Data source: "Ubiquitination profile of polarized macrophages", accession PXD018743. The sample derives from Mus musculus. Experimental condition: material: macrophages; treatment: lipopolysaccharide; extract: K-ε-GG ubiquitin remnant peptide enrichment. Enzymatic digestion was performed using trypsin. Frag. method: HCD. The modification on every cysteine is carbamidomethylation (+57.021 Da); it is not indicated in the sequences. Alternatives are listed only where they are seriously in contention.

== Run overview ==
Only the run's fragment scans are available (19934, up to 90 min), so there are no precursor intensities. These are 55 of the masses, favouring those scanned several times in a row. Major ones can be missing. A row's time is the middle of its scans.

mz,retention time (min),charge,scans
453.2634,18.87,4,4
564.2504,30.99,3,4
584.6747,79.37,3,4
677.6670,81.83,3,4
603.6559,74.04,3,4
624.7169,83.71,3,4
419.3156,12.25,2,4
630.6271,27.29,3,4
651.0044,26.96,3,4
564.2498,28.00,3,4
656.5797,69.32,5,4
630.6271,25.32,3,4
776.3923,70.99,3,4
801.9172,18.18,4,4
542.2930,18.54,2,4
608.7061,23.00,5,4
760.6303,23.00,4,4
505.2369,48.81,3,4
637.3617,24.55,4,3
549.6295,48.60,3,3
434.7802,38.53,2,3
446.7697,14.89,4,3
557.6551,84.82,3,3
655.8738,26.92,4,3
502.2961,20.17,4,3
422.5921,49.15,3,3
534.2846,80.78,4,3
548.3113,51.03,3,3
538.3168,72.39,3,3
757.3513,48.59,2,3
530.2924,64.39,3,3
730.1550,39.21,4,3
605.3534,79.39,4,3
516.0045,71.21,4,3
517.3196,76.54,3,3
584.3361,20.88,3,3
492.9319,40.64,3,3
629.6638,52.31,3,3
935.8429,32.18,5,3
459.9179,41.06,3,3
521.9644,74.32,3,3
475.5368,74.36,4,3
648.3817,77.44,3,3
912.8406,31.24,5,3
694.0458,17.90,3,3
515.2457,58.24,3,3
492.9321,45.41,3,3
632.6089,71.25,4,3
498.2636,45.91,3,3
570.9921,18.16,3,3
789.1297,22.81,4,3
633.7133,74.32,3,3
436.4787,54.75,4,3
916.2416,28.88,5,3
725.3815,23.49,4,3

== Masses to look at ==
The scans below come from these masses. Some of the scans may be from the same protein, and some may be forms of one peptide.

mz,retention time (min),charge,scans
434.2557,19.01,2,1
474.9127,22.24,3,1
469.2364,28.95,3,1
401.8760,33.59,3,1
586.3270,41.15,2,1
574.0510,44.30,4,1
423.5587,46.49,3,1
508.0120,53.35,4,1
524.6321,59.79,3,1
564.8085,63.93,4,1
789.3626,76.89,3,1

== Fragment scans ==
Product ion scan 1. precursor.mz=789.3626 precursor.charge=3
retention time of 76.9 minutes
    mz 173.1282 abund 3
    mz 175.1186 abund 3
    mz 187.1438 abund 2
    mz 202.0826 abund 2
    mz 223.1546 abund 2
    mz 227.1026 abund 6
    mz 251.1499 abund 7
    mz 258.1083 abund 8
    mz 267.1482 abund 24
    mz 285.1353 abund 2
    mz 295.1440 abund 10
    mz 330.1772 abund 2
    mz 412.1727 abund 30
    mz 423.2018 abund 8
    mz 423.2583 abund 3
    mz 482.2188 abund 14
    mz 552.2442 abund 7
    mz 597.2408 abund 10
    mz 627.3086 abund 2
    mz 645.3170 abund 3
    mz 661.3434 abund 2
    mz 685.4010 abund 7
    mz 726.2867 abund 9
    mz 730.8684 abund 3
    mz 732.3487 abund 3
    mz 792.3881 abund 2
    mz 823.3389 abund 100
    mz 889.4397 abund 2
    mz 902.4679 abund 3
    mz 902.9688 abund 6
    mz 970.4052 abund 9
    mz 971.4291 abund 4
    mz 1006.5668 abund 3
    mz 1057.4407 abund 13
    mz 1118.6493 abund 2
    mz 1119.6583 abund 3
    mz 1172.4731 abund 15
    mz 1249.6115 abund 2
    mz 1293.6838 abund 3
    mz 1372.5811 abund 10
Interpreted peaks: [(175.1186, "y1 +R"), (482.2188, "y3 +FC"), (597.2408, "y4 +D"), (726.2867, "y5 +E"), (823.3389, "y6 +P"), (412.1727, "y6²⁺"), (970.4052, "y7 +F"), (1057.4407, "y8 +S"), (1172.4731, "y9 +D"), (1372.5811, "y11 +SL"), (295.1440, "b2 +FF"), (423.2018, "b3 +Q"), (552.2442, "b4 +E"), (267.1482, "a2"), (227.1026, "internal-PE"), (258.1083, "internal-QE"), (330.1772, "internal-SK[+114.0429]")]
Potential peptides: {"FFQELSK[+114.0429]SLDSFPEDFCR": "very strong"}
Source protein: N-terminal kinase-like protein (Scyl1, Q9EQC5)

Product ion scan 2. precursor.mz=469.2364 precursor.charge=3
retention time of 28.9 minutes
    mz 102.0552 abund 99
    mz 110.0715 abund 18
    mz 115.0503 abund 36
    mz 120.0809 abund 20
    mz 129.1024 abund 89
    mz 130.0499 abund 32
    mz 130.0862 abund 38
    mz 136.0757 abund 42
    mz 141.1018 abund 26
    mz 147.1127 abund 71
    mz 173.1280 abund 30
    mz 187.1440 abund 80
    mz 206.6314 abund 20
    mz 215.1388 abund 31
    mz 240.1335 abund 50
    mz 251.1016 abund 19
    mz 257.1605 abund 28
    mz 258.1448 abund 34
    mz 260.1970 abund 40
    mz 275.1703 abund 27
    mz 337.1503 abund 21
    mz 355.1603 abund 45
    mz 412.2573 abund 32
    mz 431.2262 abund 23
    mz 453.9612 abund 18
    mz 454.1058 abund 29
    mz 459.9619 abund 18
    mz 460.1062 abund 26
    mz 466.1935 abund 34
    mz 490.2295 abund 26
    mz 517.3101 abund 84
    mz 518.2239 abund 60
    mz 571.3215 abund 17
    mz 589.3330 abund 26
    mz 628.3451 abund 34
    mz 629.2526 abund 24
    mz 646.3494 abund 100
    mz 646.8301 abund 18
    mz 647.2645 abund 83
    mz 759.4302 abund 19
Interpreted peaks: [(147.1127, "y1 +K"), (275.1703, "y2 +Q"), (517.3101, "y3 +K[+114.0429]"), (646.3494, "y4 +E"), (759.4302, "y5 +L"), (240.1335, "b2 +[-17.0265]-QK"), (355.1603, "b3 +D"), (518.2239, "b4 +Y"), (647.2645, "b5 +E"), (129.1024, "y1-H2O"), (130.0862, "y1-NH3"), (257.1605, "y2-H2O"), (258.1448, "y2-NH3"), (628.3451, "y4-H2O"), (337.1503, "b3-H2O"), (251.1016, "b4-NH3²⁺"), (629.2526, "b5-H2O"), (490.2295, "a4"), (102.0552, "Imm-E"), (136.0757, "Imm-Y")]
Potential peptides: {"[-17.0265]-QKDYELEK[+114.0429]QK": "very strong"}
Source protein: Nuclear factor erythroid 2-related factor 2 (Nfe2l2, Q60795)

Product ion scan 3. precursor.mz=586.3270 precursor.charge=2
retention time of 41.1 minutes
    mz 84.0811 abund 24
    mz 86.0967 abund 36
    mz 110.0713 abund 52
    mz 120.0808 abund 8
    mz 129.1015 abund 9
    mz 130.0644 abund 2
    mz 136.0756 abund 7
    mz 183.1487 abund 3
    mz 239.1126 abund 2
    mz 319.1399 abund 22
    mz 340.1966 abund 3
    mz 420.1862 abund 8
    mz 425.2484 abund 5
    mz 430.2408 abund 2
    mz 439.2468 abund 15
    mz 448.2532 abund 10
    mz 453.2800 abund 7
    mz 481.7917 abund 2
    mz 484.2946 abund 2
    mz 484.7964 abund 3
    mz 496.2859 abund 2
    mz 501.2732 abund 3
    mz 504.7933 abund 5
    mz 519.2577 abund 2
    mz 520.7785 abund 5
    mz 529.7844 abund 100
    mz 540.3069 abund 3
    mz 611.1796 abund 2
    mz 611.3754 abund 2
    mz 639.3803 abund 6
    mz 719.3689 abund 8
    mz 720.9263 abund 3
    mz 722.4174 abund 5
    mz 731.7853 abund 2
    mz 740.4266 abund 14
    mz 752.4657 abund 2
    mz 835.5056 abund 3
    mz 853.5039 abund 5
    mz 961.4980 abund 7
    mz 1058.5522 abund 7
Interpreted peaks: [(319.1399, "y2 +HY"), (420.1862, "y3 +T"), (519.2577, "y4 +V"), (719.3689, "y6 +SL"), (961.4980, "y7 +K[+114.0429]"), (1058.5522, "y8 +P"), (529.7844, "y8²⁺"), (453.2800, "b3 +IPK[+114.0429]"), (540.3069, "b4 +S"), (752.4657, "b6 +LV"), (853.5039, "b7 +T"), (520.7785, "y8-H2O²⁺"), (835.5056, "b7-H2O"), (183.1487, "a2"), (239.1126, "internal-TH"), (340.1966, "internal-PK[+114.0429]"), (639.3803, "internal-PK[+114.0429]SLV"), (740.4266, "internal-PK[+114.0429]SLVT"), (86.0967, "Imm-L/I"), (110.0713, "Imm-H"), (136.0756, "Imm-Y")]
Potential peptides: {"IPK[+114.0429]SLVTHY": "very strong"}
Source protein: N-terminal kinase-like protein (Scyl1, Q9EQC5)

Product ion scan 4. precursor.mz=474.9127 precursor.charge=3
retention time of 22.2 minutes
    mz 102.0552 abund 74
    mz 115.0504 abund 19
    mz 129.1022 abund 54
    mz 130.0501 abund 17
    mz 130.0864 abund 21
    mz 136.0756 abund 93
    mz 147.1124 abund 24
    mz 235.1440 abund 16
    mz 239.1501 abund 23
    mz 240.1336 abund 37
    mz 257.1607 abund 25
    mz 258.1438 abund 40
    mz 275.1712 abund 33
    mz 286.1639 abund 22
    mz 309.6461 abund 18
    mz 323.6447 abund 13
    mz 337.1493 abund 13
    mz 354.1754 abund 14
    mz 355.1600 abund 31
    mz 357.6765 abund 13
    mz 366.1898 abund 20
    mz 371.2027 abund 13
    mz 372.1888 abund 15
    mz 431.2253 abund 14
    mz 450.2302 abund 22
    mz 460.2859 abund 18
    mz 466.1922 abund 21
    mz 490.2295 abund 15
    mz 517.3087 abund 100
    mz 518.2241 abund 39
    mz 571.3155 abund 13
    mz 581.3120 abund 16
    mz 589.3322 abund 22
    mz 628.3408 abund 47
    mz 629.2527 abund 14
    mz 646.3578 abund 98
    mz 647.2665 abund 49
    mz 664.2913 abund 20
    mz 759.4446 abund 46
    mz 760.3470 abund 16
Relative to scan 2, the neutral mass is about 17.03 Da heavier. The peaks in common include scan 2's y1, y2, y3, y4 and y5. Shifted by that mass: scan 2's b2 to 257.1607, b3 to 372.1888, b5 to 664.2913.
Interpreted peaks: [(147.1124, "y1 +K"), (275.1712, "y2 +Q"), (517.3087, "y3 +K[+114.0429]"), (646.3578, "y4 +E"), (759.4446, "y5 +L"), (257.1607, "b2 +QK"), (372.1888, "b3 +D"), (664.2913, "b5 +YE"), (129.1022, "y1-H2O"), (130.0864, "y1-NH3"), (258.1438, "y2-NH3"), (628.3408, "y4-H2O"), (239.1501, "b2-H2O"), (240.1336, "b2-NH3"), (354.1754, "b3-H2O"), (355.1600, "b3-NH3"), (518.2241, "b4-NH3"), (647.2665, "b5-NH3"), (323.6447, "b5-H2O²⁺"), (760.3470, "b6-NH3"), (371.2027, "internal-K[+114.0429]Q"), (102.0552, "Imm-E"), (136.0756, "Imm-Y")]
Potential peptides: {"QKDYELEK[+114.0429]QK": "very strong"}
Source protein: Nuclear factor erythroid 2-related factor 2 (Nfe2l2, Q60795)

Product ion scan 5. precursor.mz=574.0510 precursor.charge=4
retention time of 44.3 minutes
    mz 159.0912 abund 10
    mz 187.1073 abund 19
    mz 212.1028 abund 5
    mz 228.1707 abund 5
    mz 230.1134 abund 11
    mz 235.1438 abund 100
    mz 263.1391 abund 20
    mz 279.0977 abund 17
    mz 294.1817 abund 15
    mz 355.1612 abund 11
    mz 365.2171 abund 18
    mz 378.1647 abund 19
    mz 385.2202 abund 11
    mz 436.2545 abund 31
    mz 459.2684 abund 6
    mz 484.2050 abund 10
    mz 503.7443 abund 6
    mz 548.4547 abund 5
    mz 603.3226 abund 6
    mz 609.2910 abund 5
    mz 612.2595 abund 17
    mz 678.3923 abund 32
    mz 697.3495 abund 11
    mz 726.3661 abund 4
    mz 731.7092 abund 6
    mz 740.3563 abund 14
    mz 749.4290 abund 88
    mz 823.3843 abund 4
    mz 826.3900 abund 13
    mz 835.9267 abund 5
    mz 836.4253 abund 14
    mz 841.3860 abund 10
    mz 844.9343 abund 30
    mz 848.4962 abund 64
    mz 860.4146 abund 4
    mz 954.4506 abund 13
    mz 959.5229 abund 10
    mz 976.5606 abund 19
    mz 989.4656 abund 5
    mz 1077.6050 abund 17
Interpreted peaks: [(294.1817, "y2 +FK"), (365.2171, "y3 +A"), (436.2545, "y4 +A"), (678.3923, "y5 +K[+114.0429]"), (749.4290, "y6 +A"), (848.4962, "y7 +V"), (976.5606, "y8 +Q"), (1077.6050, "y9 +T"), (844.9343, "y15²⁺"), (263.1391, "b2 +VY"), (378.1647, "b3 +D"), (959.5229, "y8-NH3"), (835.9267, "y15-H2O²⁺"), (836.4253, "y15-NH3²⁺"), (235.1438, "a2"), (212.1028, "internal-QT-H2O"), (228.1707, "internal-VK"), (230.1134, "internal-QT"), (279.0977, "internal-YD"), (355.1612, "internal-PGAE"), (385.2202, "internal-AK[+114.0429]A"), (484.2050, "internal-PGAEE"), (612.2595, "internal-PGAEEQ")]
Potential peptides: {"VYDVKPGAEEQTQVAK[+114.0429]AAFK": "very strong"}
Source protein: N-terminal kinase-like protein (Scyl1, Q9EQC5)

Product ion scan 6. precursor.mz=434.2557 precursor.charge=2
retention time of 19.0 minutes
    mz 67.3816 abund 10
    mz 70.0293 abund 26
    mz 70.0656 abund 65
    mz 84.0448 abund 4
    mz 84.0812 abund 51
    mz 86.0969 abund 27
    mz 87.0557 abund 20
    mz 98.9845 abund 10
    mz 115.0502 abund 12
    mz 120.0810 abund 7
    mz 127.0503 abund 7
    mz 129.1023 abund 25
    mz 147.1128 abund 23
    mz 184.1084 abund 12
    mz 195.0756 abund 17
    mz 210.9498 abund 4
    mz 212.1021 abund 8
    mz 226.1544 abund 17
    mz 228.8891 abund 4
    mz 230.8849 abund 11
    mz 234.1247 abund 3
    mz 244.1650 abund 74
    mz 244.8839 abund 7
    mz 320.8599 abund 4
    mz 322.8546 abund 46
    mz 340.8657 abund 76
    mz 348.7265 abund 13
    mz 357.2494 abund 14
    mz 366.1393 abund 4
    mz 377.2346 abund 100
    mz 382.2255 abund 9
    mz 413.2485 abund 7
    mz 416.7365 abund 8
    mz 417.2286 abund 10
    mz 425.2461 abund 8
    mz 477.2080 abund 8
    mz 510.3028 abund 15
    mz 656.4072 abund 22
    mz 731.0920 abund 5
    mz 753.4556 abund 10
Interpreted peaks: [(147.1128, "y1 +K"), (244.1650, "y2 +P"), (357.2494, "y3 +I"), (656.4072, "y5 +GK[+114.0429]"), (753.4556, "y6 +P"), (377.2346, "y6²⁺"), (212.1021, "b2 +NP"), (129.1023, "y1-H2O"), (226.1544, "y2-H2O"), (195.0756, "b2-NH3"), (87.0557, "a1"), (184.1084, "a2"), (425.2461, "precursor-H2O²⁺"), (413.2485, "internal-GK[+114.0429]I"), (510.3028, "internal-PGK[+114.0429]I"), (70.0656, "Imm-P"), (84.0812, "Imm-K-NH3"), (86.0969, "Imm-L/I")]
Potential peptides: {"NPGK[+114.0429]IPK": "very strong"}
Source protein: N-terminal kinase-like protein (Scyl1, Q9EQC5)

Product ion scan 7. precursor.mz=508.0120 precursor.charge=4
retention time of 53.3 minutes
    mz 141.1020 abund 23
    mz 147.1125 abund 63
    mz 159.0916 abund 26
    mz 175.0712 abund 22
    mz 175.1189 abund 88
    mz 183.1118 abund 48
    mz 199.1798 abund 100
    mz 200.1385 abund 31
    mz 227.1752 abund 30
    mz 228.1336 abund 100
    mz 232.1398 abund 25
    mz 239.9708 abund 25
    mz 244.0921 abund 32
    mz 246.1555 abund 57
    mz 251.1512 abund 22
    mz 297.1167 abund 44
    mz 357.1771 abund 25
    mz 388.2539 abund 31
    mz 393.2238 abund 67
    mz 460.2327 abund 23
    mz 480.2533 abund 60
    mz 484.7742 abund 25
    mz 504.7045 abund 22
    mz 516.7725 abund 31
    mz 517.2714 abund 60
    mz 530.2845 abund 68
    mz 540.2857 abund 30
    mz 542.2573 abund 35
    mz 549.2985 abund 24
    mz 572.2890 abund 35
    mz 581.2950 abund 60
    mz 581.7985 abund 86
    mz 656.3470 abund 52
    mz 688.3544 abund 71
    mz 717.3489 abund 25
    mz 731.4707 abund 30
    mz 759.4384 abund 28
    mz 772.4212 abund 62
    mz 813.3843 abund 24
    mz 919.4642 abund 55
Interpreted peaks: [(175.1189, "y1 +R"), (246.1555, "y2 +A"), (393.2238, "y3 +F"), (530.2845, "y4 +H"), (772.4212, "y5 +K[+114.0429]"), (919.4642, "y6 +M[+15.9949]"), (460.2327, "y6²⁺"), (516.7725, "y7²⁺ +L"), (581.2950, "y8²⁺ +E"), (228.1336, "b2 +LN"), (357.1771, "b3 +E"), (542.2573, "b5 +AN"), (484.7742, "y7-CH4SO²⁺"), (549.2985, "y8-CH4SO²⁺"), (572.2890, "y8-H2O²⁺"), (200.1385, "a2"), (244.0921, "internal-NE"), (581.7985, "y8²⁺ 13C")]
Potential peptides: {"LNEANLNVELM[+15.9949]K[+114.0429]HFAR": "very strong"}
Source protein: N-terminal kinase-like protein (Scyl1, Q9EQC5)

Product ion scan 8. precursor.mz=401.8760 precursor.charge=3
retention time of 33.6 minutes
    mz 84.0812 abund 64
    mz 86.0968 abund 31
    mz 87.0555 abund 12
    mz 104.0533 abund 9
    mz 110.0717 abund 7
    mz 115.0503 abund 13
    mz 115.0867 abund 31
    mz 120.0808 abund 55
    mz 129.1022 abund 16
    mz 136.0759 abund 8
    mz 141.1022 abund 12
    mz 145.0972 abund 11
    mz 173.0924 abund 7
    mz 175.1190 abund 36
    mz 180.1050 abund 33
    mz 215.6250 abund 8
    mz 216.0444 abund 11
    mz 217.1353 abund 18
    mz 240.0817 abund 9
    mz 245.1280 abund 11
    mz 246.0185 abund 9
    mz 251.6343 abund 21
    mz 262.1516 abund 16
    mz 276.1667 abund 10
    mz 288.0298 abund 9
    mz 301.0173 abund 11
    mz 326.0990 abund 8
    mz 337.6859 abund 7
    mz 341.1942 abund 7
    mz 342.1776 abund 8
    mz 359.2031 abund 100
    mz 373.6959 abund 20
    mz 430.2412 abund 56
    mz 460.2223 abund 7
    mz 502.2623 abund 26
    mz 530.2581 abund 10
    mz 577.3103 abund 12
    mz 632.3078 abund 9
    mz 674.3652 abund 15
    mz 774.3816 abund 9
Interpreted peaks: [(175.1190, "y1 +R"), (262.1516, "y2 +S"), (359.2031, "y3 +P"), (180.1050, "y3²⁺"), (430.2412, "y4 +A"), (215.6250, "y4²⁺"), (577.3103, "y5 +F"), (674.3652, "y6 +P"), (337.6859, "y6²⁺"), (173.0924, "b2 +AT"), (530.2581, "b4 +K[+114.0429]D"), (774.3816, "b6 +PF"), (245.1280, "y2-NH3"), (341.1942, "y3-H2O"), (342.1776, "y3-NH3"), (145.0972, "a2"), (502.2623, "a4"), (120.0808, "Imm-F")]
Potential peptides: {"ATK[+114.0429]DPFAPSR": "very strong"}
Source protein: N-terminal kinase-like protein (Scyl1, Q9EQC5)

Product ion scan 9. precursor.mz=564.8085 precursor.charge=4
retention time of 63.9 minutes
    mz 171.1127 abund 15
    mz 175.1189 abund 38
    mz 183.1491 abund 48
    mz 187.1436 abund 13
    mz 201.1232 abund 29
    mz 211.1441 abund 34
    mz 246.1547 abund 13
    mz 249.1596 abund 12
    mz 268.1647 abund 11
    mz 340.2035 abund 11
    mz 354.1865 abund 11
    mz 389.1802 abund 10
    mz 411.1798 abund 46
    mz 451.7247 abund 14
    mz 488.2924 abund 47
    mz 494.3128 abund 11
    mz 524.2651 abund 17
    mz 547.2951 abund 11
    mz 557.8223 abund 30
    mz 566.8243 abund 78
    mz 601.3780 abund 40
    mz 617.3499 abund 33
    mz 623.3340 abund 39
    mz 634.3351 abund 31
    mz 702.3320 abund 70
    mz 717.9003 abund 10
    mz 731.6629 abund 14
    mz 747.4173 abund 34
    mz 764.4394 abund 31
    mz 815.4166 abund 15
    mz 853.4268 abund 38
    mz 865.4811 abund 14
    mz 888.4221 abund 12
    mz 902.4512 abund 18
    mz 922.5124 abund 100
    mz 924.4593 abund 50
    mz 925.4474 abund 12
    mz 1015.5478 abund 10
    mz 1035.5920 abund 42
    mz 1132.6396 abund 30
Interpreted peaks: [(175.1189, "y1 +R"), (246.1547, "y2 +A"), (488.2924, "y3 +K[+114.0429]"), (601.3780, "y4 +L"), (764.4394, "y5 +Y"), (865.4811, "y6 +T"), (922.5124, "y7 +G"), (1035.5920, "y8 +L"), (1132.6396, "y9 +P"), (566.8243, "y9²⁺"), (617.3499, "y10²⁺ +T"), (411.1798, "b3 +CLH"), (524.2651, "b4 +I"), (623.3340, "b5 +V"), (853.4268, "b7 +TE"), (924.4593, "b8 +A"), (747.4173, "y5-NH3"), (557.8223, "y9-H2O²⁺"), (171.1127, "internal-AV"), (183.1491, "internal-PL-CO"), (201.1232, "internal-VT"), (211.1441, "internal-PL"), (268.1647, "internal-PLG")]
Potential peptides: {"CLHIVTEAVTPLGTYLK[+114.0429]AR": "very strong"}
Source protein: N-terminal kinase-like protein (Scyl1, Q9EQC5)

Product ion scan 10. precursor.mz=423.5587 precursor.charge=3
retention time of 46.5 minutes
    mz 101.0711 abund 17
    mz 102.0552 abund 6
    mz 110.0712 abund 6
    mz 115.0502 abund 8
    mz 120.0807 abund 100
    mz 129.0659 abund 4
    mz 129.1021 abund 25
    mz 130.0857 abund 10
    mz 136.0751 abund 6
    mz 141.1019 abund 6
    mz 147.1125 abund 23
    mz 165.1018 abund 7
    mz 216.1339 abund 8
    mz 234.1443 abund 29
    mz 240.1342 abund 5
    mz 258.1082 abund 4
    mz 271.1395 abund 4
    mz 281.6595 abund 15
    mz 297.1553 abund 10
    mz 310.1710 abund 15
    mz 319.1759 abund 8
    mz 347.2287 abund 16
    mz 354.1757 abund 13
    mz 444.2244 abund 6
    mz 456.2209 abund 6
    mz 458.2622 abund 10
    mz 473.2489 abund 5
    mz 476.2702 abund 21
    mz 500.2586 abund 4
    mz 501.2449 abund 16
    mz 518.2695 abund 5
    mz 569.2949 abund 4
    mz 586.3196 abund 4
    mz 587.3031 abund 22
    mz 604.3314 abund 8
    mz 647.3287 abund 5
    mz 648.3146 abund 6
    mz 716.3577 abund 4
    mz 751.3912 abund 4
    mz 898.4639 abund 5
Interpreted peaks: [(147.1125, "y1 +K"), (234.1443, "y2 +S"), (347.2287, "y3 +L"), (476.2702, "y4 +E"), (604.3314, "y5 +Q"), (751.3912, "y6 +F"), (898.4639, "y7 +F"), (518.2695, "b3 +QK[+114.0429]F"), (129.1021, "y1-H2O"), (130.0857, "y1-NH3"), (216.1339, "y2-H2O"), (458.2622, "y4-H2O"), (586.3196, "y5-H2O"), (587.3031, "y5-NH3"), (354.1757, "b2-NH3"), (500.2586, "b3-H2O"), (501.2449, "b3-NH3"), (647.3287, "b4-H2O"), (648.3146, "b4-NH3"), (101.0711, "a1"), (258.1082, "internal-QE"), (102.0552, "Imm-E"), (120.0807, "Imm-F")]
Potential peptides: {"QK[+114.0429]FFQELSK": "very strong"}
Source protein: N-terminal kinase-like protein (Scyl1, Q9EQC5)

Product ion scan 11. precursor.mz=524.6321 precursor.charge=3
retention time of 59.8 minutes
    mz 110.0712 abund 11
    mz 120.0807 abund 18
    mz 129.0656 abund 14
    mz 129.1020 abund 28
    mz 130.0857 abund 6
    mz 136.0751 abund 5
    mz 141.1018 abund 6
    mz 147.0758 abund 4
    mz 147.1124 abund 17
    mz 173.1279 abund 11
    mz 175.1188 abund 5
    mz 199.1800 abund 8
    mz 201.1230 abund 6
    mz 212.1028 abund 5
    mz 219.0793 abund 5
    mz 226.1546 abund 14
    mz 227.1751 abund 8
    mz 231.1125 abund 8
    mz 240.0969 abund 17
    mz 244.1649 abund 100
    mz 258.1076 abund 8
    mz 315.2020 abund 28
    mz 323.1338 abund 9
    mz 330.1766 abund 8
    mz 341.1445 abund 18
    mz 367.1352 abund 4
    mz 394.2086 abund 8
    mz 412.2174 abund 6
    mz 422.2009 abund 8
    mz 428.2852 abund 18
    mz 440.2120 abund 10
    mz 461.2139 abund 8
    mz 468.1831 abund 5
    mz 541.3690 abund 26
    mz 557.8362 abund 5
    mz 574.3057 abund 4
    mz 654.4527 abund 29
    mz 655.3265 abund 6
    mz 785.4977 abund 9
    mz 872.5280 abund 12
Interpreted peaks: [(147.1124, "y1 +K"), (244.1649, "y2 +P"), (315.2020, "y3 +A"), (428.2852, "y4 +L"), (541.3690, "y5 +L"), (654.4527, "y6 +L"), (785.4977, "y7 +M"), (872.5280, "y8 +S"), (557.8362, "y9²⁺ +K[+114.0429]"), (258.1076, "b2 +EQ"), (129.1020, "y1-H2O"), (130.0857, "y1-NH3"), (226.1546, "y2-H2O"), (240.0969, "b2-H2O"), (341.1445, "b3-H2O"), (440.2120, "b4-H2O"), (173.1279, "internal-TV-CO"), (199.1800, "internal-LL-CO"), (201.1230, "internal-TV"), (219.0793, "internal-SM"), (227.1751, "internal-LL"), (330.1766, "internal-K[+114.0429]S"), (461.2139, "internal-K[+114.0429]SM")]
Potential peptides: {"EQTVK[+114.0429]SMLLLAPK": "very strong"}
Source protein: N-terminal kinase-like protein (Scyl1, Q9EQC5)

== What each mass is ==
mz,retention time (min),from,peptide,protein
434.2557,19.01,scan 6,NPGK[+114.0429]IPK,Scyl1
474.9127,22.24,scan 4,QKDYELEK[+114.0429]QK,Nfe2l2
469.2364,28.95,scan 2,[-17.0265]-QKDYELEK[+114.0429]QK,Nfe2l2
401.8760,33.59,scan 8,ATK[+114.0429]DPFAPSR,Scyl1
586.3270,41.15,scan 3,IPK[+114.0429]SLVTHY,Scyl1
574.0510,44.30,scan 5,VYDVKPGAEEQTQVAK[+114.0429]AAFK,Scyl1
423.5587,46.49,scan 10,QK[+114.0429]FFQELSK,Scyl1
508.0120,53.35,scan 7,LNEANLNVELM[+15.9949]K[+114.0429]HFAR,Scyl1
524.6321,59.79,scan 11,EQTVK[+114.0429]SMLLLAPK,Scyl1
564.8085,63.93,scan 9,CLHIVTEAVTPLGTYLK[+114.0429]AR,Scyl1
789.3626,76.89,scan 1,FFQELSK[+114.0429]SLDSFPEDFCR,Scyl1

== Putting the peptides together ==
- Scans 1, 3, 5, 6, 7, 8, 9, 10 and 11: 9 peptides of N-terminal kinase-like protein (Scyl1, Q9EQC5). These scans cover residues 47-66, 88-106, 228-240, 291-310, 406-434 and 475-484 of its 806 residues.